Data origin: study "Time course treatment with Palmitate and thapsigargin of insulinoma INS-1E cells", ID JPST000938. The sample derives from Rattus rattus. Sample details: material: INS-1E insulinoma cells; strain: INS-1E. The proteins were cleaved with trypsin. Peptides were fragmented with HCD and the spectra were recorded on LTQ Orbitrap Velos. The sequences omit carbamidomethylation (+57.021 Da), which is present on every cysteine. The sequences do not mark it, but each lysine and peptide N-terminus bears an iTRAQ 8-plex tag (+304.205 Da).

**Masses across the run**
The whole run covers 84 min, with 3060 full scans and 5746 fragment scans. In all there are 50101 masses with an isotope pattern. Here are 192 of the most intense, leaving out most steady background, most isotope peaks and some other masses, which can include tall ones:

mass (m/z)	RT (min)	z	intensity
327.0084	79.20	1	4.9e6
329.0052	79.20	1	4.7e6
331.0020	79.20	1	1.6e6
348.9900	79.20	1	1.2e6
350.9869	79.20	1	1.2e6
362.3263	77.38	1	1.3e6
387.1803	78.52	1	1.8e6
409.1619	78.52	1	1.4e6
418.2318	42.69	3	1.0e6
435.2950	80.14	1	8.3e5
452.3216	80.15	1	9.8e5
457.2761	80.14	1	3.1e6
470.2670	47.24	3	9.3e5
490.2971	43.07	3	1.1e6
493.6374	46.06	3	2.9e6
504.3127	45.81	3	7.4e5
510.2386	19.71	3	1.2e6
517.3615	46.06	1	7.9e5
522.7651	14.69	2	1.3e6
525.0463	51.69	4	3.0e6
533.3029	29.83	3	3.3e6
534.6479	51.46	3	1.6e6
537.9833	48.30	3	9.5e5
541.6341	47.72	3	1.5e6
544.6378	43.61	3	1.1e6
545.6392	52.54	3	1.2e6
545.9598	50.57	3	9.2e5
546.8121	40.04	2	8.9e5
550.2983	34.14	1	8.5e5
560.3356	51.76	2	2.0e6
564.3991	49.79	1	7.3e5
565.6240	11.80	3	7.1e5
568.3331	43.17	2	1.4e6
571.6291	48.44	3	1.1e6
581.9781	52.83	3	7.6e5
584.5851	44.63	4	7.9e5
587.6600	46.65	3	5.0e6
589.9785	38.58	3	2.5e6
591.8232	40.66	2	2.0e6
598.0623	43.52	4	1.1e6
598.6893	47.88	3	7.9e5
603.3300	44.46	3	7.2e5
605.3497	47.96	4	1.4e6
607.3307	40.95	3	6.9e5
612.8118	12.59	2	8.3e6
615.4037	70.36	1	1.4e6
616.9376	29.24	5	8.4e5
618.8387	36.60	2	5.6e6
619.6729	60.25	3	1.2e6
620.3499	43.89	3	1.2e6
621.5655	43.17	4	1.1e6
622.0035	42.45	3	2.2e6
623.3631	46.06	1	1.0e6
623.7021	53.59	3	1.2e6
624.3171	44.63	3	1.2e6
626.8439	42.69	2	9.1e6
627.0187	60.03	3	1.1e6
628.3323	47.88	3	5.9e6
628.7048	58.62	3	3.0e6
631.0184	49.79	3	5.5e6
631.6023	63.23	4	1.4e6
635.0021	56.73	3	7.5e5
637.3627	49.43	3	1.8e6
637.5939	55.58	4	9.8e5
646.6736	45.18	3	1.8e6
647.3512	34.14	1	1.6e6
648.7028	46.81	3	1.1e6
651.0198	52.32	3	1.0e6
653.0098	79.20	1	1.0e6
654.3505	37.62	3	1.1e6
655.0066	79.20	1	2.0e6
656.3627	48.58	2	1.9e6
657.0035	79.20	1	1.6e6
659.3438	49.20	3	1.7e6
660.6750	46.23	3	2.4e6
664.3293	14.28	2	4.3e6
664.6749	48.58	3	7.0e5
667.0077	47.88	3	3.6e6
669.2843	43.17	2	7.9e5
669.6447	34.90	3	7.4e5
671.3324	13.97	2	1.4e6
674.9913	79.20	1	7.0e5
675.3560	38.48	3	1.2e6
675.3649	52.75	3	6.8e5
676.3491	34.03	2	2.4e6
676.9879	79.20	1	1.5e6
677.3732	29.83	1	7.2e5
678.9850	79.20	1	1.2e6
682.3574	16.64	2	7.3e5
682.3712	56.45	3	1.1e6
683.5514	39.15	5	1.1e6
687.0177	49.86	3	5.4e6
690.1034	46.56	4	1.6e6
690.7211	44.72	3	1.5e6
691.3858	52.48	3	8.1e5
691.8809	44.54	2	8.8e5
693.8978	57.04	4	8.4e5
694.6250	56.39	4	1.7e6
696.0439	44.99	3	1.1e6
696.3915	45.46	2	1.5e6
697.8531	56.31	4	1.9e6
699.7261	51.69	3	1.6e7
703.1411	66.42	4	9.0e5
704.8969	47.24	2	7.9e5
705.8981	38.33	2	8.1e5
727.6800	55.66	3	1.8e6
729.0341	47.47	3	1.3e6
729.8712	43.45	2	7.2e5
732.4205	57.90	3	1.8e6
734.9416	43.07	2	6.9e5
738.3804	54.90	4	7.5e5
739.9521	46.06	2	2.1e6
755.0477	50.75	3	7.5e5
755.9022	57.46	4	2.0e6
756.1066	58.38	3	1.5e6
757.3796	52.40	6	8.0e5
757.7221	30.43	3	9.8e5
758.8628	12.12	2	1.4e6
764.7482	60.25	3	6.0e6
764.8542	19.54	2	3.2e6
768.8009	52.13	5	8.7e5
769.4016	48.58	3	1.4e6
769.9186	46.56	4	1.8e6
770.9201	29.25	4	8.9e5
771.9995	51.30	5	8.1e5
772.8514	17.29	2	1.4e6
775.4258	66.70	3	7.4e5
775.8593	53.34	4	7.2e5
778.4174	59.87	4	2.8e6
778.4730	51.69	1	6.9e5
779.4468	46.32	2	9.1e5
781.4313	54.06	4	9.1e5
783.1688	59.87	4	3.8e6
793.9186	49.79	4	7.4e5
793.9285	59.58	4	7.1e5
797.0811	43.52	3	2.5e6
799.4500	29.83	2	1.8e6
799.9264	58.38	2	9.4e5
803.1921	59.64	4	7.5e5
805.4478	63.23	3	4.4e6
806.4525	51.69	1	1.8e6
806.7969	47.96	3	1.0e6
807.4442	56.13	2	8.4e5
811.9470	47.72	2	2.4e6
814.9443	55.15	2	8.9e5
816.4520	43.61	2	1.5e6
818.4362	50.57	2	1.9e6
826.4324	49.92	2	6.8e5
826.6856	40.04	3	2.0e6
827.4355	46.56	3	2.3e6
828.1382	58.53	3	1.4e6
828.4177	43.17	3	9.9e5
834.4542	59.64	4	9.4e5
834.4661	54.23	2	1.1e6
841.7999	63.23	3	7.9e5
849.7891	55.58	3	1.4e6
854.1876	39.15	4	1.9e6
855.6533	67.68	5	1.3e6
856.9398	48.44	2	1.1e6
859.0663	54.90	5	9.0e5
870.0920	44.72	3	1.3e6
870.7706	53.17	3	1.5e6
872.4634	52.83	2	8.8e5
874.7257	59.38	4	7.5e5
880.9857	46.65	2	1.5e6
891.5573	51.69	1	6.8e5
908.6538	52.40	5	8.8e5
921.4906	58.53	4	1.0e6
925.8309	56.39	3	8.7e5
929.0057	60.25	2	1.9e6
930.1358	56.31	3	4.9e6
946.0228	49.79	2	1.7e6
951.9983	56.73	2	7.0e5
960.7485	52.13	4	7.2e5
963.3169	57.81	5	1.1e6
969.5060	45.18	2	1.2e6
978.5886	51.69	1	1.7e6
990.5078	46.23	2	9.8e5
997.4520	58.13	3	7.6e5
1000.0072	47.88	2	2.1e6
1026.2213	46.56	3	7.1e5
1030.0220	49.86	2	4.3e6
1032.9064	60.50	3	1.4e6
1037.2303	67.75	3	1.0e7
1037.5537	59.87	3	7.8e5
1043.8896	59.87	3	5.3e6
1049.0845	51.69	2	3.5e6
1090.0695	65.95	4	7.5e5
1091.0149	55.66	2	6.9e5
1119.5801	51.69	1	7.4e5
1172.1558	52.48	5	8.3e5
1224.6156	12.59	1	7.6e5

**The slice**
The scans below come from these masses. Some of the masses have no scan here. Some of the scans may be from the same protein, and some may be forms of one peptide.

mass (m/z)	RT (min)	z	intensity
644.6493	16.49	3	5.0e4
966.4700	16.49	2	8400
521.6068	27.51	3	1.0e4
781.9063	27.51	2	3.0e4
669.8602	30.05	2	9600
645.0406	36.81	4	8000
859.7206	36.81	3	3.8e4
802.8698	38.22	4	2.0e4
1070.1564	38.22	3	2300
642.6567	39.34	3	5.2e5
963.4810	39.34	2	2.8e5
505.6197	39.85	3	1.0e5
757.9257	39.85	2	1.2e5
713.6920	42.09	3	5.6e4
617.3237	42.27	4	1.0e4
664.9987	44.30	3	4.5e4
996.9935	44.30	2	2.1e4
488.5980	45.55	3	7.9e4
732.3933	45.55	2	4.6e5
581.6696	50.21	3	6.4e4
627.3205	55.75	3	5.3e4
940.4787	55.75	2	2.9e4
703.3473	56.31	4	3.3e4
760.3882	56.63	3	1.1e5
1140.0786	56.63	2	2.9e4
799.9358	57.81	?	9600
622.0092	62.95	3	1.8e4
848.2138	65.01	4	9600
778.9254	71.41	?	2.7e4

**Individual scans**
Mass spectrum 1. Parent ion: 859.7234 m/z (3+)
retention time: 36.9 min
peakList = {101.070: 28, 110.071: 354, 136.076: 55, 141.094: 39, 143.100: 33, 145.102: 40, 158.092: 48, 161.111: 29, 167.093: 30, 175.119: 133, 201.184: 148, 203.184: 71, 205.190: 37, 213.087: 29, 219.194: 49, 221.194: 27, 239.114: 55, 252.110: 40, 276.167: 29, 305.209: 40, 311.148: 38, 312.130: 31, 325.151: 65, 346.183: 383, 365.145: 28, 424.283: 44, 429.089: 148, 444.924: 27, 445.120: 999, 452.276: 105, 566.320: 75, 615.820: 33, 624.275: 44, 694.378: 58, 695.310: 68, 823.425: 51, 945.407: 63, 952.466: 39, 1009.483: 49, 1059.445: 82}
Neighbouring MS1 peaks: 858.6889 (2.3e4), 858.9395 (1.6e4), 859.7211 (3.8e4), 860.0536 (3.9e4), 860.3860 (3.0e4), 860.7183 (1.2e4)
Assignments: 175.119 -> y1 +R; 346.183 -> y3 +GN; 624.275 -> y5 +YD; 695.310 -> y6 +A; 945.407 -> y8 +SY; 1059.445 -> y9 +N; 452.276 -> b1 +F; 566.320 -> b2 +N; 694.378 -> b3 +Q; 823.425 -> b4 +E; 952.466 -> b5 +E; 1009.483 -> b6 +G; 158.092 -> y1-17; 424.283 -> a1; 239.114 -> int. TH; 252.110 -> int. HN; 365.145 -> int. NSY; 101.070 -> imm Q; 110.071 -> imm H; 136.076 -> imm Y; 305.209 -> whole tag
Peptide: FNQEEGVGDTHNSYAYDGNR (99%)

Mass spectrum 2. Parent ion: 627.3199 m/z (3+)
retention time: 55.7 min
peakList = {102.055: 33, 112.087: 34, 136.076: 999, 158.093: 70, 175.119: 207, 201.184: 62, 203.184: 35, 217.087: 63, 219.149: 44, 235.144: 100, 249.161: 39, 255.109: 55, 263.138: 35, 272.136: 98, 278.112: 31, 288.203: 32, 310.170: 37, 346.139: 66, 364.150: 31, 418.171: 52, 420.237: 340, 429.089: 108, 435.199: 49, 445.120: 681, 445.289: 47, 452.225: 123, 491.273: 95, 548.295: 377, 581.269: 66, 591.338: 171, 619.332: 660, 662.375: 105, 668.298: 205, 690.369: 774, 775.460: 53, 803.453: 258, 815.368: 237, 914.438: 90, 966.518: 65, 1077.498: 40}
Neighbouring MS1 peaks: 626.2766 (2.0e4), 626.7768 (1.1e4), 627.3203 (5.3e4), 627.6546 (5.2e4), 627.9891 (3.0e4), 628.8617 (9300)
Assignments: 175.119 -> y1 +R; 452.225 -> y3 +YN; 581.269 -> y4 +E; 668.298 -> y5 +S; 815.368 -> y6 +F; 914.438 -> y7 +V; 1077.498 -> y8 +Y; 420.237 -> b1 +D; 491.273 -> b2 +A; 548.295 -> b3 +G; 619.332 -> b4 +A; 690.369 -> b5 +A; 803.453 -> b6 +L; 966.518 -> b7 +Y; 158.093 -> y1-17; 272.136 -> y2-17; 435.199 -> y3-17; 591.338 -> a4; 662.375 -> a5; 775.460 -> a6; 235.144 -> int. YV-28; 263.138 -> int. YV; 278.112 -> int. YN; 346.139 -> int. FSE-18; 364.150 -> int. FSE; 102.055 -> imm E; 112.087 -> imm R-17; 136.076 -> imm Y
Peptide: DAGAALYVFSEYNR (99%)

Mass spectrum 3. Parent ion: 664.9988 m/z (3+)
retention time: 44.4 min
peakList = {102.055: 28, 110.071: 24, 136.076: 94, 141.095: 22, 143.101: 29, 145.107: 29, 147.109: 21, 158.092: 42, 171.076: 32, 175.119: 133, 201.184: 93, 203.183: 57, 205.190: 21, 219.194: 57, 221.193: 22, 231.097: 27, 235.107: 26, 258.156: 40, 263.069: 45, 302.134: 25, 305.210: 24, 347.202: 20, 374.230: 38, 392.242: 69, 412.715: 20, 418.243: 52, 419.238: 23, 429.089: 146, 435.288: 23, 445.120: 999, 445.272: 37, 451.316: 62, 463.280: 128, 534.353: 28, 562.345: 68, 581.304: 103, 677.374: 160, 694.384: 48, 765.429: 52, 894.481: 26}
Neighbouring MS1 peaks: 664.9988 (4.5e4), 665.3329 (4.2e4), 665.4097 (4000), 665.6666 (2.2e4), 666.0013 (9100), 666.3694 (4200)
Assignments: 175.119 -> y1 +R; 347.202 -> y3 +AT; 418.243 -> y4 +A; 581.304 -> y5 +Y; 694.384 -> y6 +L; 765.429 -> y7 +A; 894.481 -> y8 +E; 392.242 -> b1 +S; 463.280 -> b2 +A; 562.345 -> b3 +V; 677.374 -> b4 +D; 158.092 -> y1-17; 258.156 -> y2-18; 445.272 -> b2-18; 435.288 -> a2; 534.353 -> a3; 302.134 -> int. TEA; 102.055 -> imm E; 136.076 -> imm Y; 305.210 -> whole tag
Peptide: SAVDM[Oxidation]SSTEALYAATR (99%)

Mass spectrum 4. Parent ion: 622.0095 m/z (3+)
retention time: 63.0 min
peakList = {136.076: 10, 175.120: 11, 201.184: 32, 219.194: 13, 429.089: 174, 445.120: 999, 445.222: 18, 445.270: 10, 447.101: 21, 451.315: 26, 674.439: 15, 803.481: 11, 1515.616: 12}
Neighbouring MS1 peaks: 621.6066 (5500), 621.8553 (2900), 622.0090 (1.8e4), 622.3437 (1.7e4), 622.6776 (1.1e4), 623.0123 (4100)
Assignments: none made
Peptide: unidentified

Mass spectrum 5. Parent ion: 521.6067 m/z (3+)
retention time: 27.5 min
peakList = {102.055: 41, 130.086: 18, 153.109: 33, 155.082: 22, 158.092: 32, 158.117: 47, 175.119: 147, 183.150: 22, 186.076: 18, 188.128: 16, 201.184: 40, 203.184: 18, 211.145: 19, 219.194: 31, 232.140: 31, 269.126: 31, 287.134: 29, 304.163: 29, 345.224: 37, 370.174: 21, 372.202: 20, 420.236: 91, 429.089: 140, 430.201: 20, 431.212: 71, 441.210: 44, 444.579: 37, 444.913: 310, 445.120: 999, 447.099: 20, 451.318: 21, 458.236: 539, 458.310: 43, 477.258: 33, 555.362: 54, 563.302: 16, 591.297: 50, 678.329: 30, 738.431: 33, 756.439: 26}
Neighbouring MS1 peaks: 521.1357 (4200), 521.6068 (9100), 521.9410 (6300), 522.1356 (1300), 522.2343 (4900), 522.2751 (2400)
Assignments: 175.119 -> y1 +R; 232.140 -> y2 +G; 345.224 -> y3 +I; 458.310 -> y4 +L; 555.362 -> y5 +P; 756.439 -> y7 +NS; 420.236 -> b1 +D; 477.258 -> b2 +G; 591.297 -> b3 +N; 678.329 -> b4 +S; 158.092 -> y1-17; 738.431 -> y7-18; 563.302 -> a3; 102.055 -> imm E
Peptide: DGNSENSPLIGR (99%)

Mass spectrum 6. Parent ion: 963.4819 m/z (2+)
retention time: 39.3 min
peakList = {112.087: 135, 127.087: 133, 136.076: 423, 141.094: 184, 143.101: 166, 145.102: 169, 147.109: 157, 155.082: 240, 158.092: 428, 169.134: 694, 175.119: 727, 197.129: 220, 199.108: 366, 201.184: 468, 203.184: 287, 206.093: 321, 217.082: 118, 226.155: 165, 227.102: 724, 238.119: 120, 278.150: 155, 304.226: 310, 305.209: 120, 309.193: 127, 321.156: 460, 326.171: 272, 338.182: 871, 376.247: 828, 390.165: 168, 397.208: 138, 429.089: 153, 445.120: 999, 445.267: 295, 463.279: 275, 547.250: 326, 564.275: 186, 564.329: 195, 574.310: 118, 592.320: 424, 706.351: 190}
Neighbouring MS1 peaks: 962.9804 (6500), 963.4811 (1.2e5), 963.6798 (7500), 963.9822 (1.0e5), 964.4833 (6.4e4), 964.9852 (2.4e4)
Assignments: 175.119 -> y1 +R; 338.182 -> y2 +Y; 564.275 -> y4 +PE; 706.351 -> y6 +AA; 376.247 -> b1 +A; 463.279 -> b2 +S; 592.320 -> b3 +E; 158.092 -> y1-17; 321.156 -> y2-17; 547.250 -> y4-17; 445.267 -> b2-18; 574.310 -> b3-18; 564.329 -> a3; 127.087 -> int. GP-28; 155.082 -> int. GP; 169.134 -> int. PV-28; 197.129 -> int. PV; 199.108 -> int. PE-28; 217.082 -> int. SE; 227.102 -> int. PE; 326.171 -> int. PVE; 390.165 -> int. PEY; 397.208 -> int. PVEA; 112.087 -> imm R-17; 136.076 -> imm Y; 305.209 -> whole tag
Peptide: ASEVM[Oxidation]GPVEAAPEYR (99%)

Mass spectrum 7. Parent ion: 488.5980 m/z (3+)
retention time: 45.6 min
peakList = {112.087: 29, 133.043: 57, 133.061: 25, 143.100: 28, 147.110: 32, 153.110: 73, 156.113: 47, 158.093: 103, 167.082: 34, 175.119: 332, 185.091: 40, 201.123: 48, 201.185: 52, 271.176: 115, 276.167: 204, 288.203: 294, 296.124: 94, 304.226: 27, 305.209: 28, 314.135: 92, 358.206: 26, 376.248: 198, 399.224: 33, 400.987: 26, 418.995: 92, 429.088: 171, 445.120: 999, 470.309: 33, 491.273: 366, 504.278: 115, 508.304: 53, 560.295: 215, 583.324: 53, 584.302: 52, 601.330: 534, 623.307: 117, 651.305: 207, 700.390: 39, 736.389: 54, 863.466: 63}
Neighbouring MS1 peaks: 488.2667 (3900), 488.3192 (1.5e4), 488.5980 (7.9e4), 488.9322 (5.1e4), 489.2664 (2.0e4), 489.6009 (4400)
Assignments: 175.119 -> y1 +R; 288.203 -> y2 +I; 504.278 -> y4 +SE; 601.330 -> y5 +P; 700.390 -> y6 +V; 376.248 -> b1 +A; 491.273 -> b2 +D; 651.305 -> b3 +C; 863.466 -> b5 +LV; 158.093 -> y1-17; 271.176 -> y2-17; 583.324 -> y5-18; 584.302 -> y5-17; 623.307 -> a3; 167.082 -> int. PS-18; 185.091 -> int. PS; 296.124 -> int. PSE-18; 314.135 -> int. PSE; 112.087 -> imm R-17; 133.043 -> imm C(cam); 305.209 -> whole tag
Peptide: ADCLVPSEIR (99%)

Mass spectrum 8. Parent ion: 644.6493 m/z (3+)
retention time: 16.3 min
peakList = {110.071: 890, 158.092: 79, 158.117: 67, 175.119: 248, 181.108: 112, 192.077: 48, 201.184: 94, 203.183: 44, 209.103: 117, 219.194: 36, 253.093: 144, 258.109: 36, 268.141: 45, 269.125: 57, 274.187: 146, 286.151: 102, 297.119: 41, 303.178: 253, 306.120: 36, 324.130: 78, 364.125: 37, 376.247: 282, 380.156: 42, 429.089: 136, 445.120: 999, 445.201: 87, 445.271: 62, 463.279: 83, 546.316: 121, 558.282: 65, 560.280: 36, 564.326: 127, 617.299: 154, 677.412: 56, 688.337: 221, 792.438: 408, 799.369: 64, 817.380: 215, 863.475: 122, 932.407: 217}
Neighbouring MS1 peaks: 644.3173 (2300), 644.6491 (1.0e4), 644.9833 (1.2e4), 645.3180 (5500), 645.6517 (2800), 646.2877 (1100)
Assignments: 175.119 -> y1 +R; 303.178 -> y2 +Q; 560.280 -> y5 +GAE; 617.299 -> y6 +G; 688.337 -> y7 +A; 817.380 -> y8 +E; 932.407 -> y9 +D; 376.247 -> b1 +A; 463.279 -> b2 +S; 564.326 -> b3 +T; 677.412 -> b4 +L; 792.438 -> b5 +D; 863.475 -> b6 +A; 558.282 -> b8^2+ +HD; 158.092 -> y1-17; 286.151 -> y2-17; 799.369 -> y8-18; 445.271 -> b2-18; 546.316 -> b3-18; 181.108 -> int. AH-28; 209.103 -> int. AH; 253.093 -> int. HD; 258.109 -> int. EQ; 324.130 -> int. DAH; 110.071 -> imm H
Peptide: ASTLDAHDEAGGAEQR (99%)

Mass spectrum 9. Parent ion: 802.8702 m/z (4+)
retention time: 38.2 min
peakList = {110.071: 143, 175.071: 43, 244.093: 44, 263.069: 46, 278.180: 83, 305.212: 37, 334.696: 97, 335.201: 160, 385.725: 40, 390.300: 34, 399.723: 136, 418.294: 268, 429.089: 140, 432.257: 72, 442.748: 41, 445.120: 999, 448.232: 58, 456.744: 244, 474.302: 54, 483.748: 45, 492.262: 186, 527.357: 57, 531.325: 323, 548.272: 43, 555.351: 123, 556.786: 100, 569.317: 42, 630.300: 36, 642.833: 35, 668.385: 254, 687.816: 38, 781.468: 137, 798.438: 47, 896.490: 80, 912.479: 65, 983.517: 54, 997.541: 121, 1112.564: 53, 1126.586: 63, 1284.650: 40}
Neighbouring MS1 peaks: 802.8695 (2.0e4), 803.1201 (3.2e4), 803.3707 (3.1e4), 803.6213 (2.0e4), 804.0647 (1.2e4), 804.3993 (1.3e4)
Assignments: 474.302 -> y4; 531.325 -> y5 +G; 668.385 -> y6 +H; 334.696 -> y6^2+; 781.468 -> y7 +L; 896.490 -> y8 +D; 997.541 -> y9 +T; 1126.586 -> y10 +E; 1284.650 -> y12 +GT; 642.833 -> y12^2+; 418.294 -> b1 +L; 555.351 -> b2 +H; 278.180 -> b2^2+; 335.201 -> b3^2+ +N; 798.438 -> b4 +E; 399.723 -> b4^2+; 912.479 -> b5 +N; 456.744 -> b5^2+; 983.517 -> b6 +A; 492.262 -> b6^2+; 1112.564 -> b7 +E; 556.786 -> b7^2+; 630.300 -> b8^2+ +M[Oxidation]; 687.816 -> b9^2+ +D; 448.232 -> b5-17^2+; 483.748 -> b6-17^2+; 548.272 -> b7-17^2+; 390.300 -> a1; 527.357 -> a2; 175.071 -> int. SS; 244.093 -> int. NE; 263.069 -> int. M[Oxidation]D; 110.071 -> imm H; 305.212 -> whole tag
Peptide: LHNENAEM[Oxidation]DSDSSSSGTETDLHGSLRV (99%)

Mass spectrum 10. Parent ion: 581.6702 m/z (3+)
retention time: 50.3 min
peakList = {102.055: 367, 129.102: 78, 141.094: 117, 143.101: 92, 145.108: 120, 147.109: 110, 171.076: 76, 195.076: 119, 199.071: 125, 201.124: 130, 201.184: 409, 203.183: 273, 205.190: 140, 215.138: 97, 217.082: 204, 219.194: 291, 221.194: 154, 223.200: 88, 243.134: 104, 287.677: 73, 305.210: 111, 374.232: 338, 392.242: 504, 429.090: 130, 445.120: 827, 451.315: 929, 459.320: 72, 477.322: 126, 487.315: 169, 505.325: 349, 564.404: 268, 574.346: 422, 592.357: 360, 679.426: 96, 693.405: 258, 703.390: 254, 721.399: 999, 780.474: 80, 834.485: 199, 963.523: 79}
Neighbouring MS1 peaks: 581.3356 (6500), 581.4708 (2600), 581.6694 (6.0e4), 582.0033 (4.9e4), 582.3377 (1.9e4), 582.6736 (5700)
Assignments: 451.315 -> y1 +K; 564.404 -> y2 +I; 679.426 -> y3 +D; 780.474 -> y4 +T; 392.242 -> b1 +S; 505.325 -> b2 +L; 592.357 -> b3 +S; 721.399 -> b4 +E; 834.485 -> b5 +L; 963.523 -> b6 +E; 487.315 -> b2-18; 574.346 -> b3-18; 703.390 -> b4-18; 693.405 -> a4; 199.071 -> int. SE-18; 201.124 -> int. LS; 215.138 -> int. EL-28; 217.082 -> int. SE; 243.134 -> int. EL; 102.055 -> imm E; 305.210 -> whole tag
Peptide: SLSELETDIK (99%)

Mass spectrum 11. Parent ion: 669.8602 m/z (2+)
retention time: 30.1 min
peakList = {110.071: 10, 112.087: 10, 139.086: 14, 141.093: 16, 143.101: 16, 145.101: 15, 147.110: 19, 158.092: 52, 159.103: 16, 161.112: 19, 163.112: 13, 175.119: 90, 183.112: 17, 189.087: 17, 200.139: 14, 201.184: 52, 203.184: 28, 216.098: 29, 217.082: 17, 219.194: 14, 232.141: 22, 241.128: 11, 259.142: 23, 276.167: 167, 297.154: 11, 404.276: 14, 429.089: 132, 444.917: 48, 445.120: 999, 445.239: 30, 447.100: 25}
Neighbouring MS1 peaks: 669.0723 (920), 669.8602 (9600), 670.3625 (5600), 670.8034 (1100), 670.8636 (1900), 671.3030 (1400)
Assignments: none made
Peptide: no confident match

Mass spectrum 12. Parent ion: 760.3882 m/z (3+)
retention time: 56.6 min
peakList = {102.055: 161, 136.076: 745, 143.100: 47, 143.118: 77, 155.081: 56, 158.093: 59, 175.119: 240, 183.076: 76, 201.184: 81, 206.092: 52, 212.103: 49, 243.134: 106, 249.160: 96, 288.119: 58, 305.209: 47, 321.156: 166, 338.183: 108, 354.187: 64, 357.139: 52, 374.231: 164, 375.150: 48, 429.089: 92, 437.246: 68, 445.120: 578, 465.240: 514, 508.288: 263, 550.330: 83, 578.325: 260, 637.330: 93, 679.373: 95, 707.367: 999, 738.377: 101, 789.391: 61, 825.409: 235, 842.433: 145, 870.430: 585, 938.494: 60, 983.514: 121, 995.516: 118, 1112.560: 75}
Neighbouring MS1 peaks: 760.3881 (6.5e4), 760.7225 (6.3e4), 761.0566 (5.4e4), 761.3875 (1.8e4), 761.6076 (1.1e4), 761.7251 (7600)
Assignments: 175.119 -> y1 +R; 338.183 -> y2 +Y; 508.288 -> y4 +GI; 637.330 -> y5 +E; 738.377 -> y6 +T; 825.409 -> y7 +S; 938.494 -> y8 +L; 995.516 -> y9 +G; 465.240 -> b1 +C; 578.325 -> b2 +I; 707.367 -> b3 +E; 870.430 -> b4 +Y; 983.514 -> b5 +I; 1112.560 -> b6 +E; 158.093 -> y1-17; 321.156 -> y2-17; 437.246 -> a1; 550.330 -> a2; 679.373 -> a3; 842.433 -> a4; 243.134 -> int. IE; 288.119 -> int. TEG; 375.150 -> int. STEG; 102.055 -> imm E; 136.076 -> imm Y; 305.209 -> whole tag
Peptide: CIEYIEATGLSTEGIYR (99%)

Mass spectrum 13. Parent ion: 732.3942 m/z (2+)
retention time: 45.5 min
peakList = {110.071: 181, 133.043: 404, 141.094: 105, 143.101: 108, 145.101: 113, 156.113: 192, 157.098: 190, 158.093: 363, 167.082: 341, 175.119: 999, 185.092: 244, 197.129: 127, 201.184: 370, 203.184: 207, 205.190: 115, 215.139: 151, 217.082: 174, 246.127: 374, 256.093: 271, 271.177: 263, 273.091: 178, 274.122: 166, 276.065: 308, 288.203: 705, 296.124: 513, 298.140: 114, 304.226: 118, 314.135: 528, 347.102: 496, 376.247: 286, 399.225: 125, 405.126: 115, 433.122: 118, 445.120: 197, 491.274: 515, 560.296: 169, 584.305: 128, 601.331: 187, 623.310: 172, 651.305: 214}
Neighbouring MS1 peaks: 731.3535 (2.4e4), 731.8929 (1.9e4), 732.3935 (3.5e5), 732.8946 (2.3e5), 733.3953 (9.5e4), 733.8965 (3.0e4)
The same neutral mass as scan 7, in a different charge state and at about the same time. The peaks in common include scan 7's b1, b2, b3, y1, y2 and y5.
Assignments: 175.119 -> y1 +R; 288.203 -> y2 +I; 601.331 -> y5 +PSE; 376.247 -> b1 +A; 491.274 -> b2 +D; 651.305 -> b3 +C; 158.093 -> y1-17; 271.177 -> y2-17; 584.305 -> y5-17; 623.310 -> a3; 296.124 -> int. PSE-18; 314.135 -> int. PSE; 133.043 -> imm C(cam)
Peptide: ADCLVPSEIR (99%)

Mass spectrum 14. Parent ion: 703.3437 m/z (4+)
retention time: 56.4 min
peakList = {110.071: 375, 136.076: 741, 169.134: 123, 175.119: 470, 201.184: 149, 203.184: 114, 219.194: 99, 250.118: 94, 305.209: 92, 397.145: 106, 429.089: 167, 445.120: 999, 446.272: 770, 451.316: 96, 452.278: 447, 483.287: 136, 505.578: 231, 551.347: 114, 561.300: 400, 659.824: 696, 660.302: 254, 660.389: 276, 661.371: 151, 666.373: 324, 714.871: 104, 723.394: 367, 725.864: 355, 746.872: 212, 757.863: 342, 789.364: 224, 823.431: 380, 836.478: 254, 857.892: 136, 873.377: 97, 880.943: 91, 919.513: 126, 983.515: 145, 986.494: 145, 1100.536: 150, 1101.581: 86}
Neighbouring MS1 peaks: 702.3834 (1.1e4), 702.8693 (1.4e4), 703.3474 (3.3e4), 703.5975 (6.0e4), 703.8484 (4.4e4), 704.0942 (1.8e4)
Assignments: 175.119 -> y1 +R; 446.272 -> y4 +TAV; 561.300 -> y5 +D; 823.431 -> y7 +YV; 986.494 -> y8 +Y; 1100.536 -> y9 +N; 789.364 -> y14^2+; 857.892 -> y15^2+ +H; 452.278 -> b1 +F; 551.347 -> b2 +V; 666.373 -> b3 +D; 723.394 -> b4 +G; 836.478 -> b5 +L; 983.515 -> b6 +M[Oxidation]; 757.863 -> b11^2+; 919.513 -> b6-64; 110.071 -> imm H; 136.076 -> imm Y; 305.209 -> whole tag
Peptide: FVDGLM[Oxidation]IHSGDPVNYYVDTAVR with a sodium ion in place of a proton (+21.982 Da); the site is not settled (90%)

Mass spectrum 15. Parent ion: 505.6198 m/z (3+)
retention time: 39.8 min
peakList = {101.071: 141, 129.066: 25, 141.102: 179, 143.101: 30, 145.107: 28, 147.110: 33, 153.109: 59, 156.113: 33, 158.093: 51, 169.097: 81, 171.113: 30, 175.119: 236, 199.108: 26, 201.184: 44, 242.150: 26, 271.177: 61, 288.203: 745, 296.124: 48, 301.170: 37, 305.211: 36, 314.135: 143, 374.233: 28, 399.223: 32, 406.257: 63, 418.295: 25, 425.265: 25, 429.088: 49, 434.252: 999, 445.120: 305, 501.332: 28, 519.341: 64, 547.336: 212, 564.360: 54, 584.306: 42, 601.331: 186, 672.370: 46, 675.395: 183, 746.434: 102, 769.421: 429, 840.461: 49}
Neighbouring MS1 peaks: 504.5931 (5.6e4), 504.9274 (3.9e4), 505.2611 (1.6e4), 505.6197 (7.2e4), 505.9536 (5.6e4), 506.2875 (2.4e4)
Assignments: 175.119 -> y1 +R; 288.203 -> y2 +I; 601.331 -> y5 +PTD; 301.170 -> y5^2+; 672.370 -> y6 +A; 769.421 -> y7 +P; 840.461 -> y8 +A; 434.252 -> b1 +E; 547.336 -> b2 +I; 675.395 -> b3 +Q; 746.434 -> b4 +A; 158.093 -> y1-17; 271.177 -> y2-17; 584.306 -> y5-17; 406.257 -> a1; 519.341 -> a2; 141.102 -> int. AP-28; 169.097 -> int. AP; 171.113 -> int. PT-28; 199.108 -> int. PT; 242.150 -> int. IQ; 296.124 -> int. PTD-18; 314.135 -> int. PTD; 101.071 -> imm Q; 305.211 -> whole tag
Peptide: EIQAPAPTDIR (99%)

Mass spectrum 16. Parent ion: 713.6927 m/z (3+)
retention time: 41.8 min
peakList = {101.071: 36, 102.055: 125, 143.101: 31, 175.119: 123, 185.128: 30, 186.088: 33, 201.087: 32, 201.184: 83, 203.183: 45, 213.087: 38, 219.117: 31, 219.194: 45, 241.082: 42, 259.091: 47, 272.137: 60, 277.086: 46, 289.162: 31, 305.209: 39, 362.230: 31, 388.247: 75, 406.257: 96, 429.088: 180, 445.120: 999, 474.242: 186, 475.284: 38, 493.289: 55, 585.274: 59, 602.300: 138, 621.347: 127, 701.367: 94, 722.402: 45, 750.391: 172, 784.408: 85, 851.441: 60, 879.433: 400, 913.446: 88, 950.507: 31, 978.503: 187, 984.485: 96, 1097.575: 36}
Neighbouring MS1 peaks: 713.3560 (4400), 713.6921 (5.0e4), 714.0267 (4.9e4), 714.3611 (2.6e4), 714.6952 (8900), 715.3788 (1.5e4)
Assignments: 175.119 -> y1 +R; 289.162 -> y2 +N; 474.242 -> y4 +GQ; 602.300 -> y5 +Q; 701.367 -> y6 +V; 406.257 -> b1 +T; 493.289 -> b2 +S; 621.347 -> b3 +Q; 750.391 -> b4 +E; 879.433 -> b5 +E; 978.503 -> b6 +V; 272.137 -> y2-17; 585.274 -> y5-17; 784.408 -> y7-64; 913.446 -> y8-64; 984.485 -> y9-64; 1097.575 -> y10-64; 475.284 -> b2-18; 722.402 -> a4; 851.441 -> a5; 950.507 -> a6; 185.128 -> int. LA; 186.088 -> int. QG; 201.087 -> int. AE; 241.082 -> int. EE-18; 259.091 -> int. EE; 277.086 -> int. EM[Oxidation]; 101.071 -> imm Q; 102.055 -> imm E; 305.209 -> whole tag
Peptide: TSQEEVLAEM[Oxidation]VQGQNR (99%)

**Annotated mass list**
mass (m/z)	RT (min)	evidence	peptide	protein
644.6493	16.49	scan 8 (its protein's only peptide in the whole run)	ASTLDAHDEAGGAEQR	Ppp4r1 (rests on one peptide)
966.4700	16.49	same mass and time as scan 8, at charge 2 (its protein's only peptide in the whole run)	ASTLDAHDEAGGAEQR	Ppp4r1 (rests on one peptide)
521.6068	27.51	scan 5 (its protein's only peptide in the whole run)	DGNSENSPLIGR	a variant or close relative of Bmp1 (rests on one peptide)
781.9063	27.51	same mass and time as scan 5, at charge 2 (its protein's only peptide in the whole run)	DGNSENSPLIGR	a variant or close relative of Bmp1 (rests on one peptide)
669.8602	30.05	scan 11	unknown	-
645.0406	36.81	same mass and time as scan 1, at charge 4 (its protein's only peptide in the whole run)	FNQEEGVGDTHNSYAYDGNR	Rnf123 (rests on one peptide)
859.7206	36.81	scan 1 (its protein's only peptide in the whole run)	FNQEEGVGDTHNSYAYDGNR	Rnf123 (rests on one peptide)
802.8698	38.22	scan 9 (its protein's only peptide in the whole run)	LHNENAEM[Oxidation]DSDSSSSGTETDLHGSLRV	Ube2z (rests on one peptide)
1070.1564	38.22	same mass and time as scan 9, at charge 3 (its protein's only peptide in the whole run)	LHNENAEM[Oxidation]DSDSSSSGTETDLHGSLRV	Ube2z (rests on one peptide)
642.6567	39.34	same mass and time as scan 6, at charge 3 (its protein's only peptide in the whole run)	ASEVM[Oxidation]GPVEAAPEYR	Prpf31 (rests on one peptide)
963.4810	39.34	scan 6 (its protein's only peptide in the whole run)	ASEVM[Oxidation]GPVEAAPEYR	Prpf31 (rests on one peptide)
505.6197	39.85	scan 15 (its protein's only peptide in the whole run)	EIQAPAPTDIR	Rrp9 (rests on one peptide)
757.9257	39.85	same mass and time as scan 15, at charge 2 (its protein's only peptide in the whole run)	EIQAPAPTDIR	Rrp9 (rests on one peptide)
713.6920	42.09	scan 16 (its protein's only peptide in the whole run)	TSQEEVLAEM[Oxidation]VQGQNR	Zc3h14 (rests on one peptide)
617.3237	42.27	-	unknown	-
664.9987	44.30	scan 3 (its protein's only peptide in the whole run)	SAVDM[Oxidation]SSTEALYAATR	Qrsl1 (rests on one peptide)
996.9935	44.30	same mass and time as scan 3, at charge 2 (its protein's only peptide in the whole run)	SAVDM[Oxidation]SSTEALYAATR	Qrsl1 (rests on one peptide)
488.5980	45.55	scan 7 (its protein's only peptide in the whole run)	ADCLVPSEIR	Septin5 (rests on one peptide)
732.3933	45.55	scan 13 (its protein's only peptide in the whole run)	ADCLVPSEIR	Septin5 (rests on one peptide)
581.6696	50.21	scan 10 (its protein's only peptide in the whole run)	SLSELETDIK	Mrs2 (rests on one peptide)
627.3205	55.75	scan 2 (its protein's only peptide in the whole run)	DAGAALYVFSEYNR	Elac2 (rests on one peptide)
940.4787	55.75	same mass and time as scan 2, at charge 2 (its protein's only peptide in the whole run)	DAGAALYVFSEYNR	Elac2 (rests on one peptide)
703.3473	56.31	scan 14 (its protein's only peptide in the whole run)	FVDGLM[Oxidation]IHSGDPVNYYVDTAVR + a sodium ion in place of a proton (+21.982 Da) (site open)	Rps3 (rests on one peptide)
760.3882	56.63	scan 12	CIEYIEATGLSTEGIYR	Arhgap35
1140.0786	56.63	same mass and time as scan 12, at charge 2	CIEYIEATGLSTEGIYR	Arhgap35
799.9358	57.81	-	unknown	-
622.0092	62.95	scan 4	unknown	-
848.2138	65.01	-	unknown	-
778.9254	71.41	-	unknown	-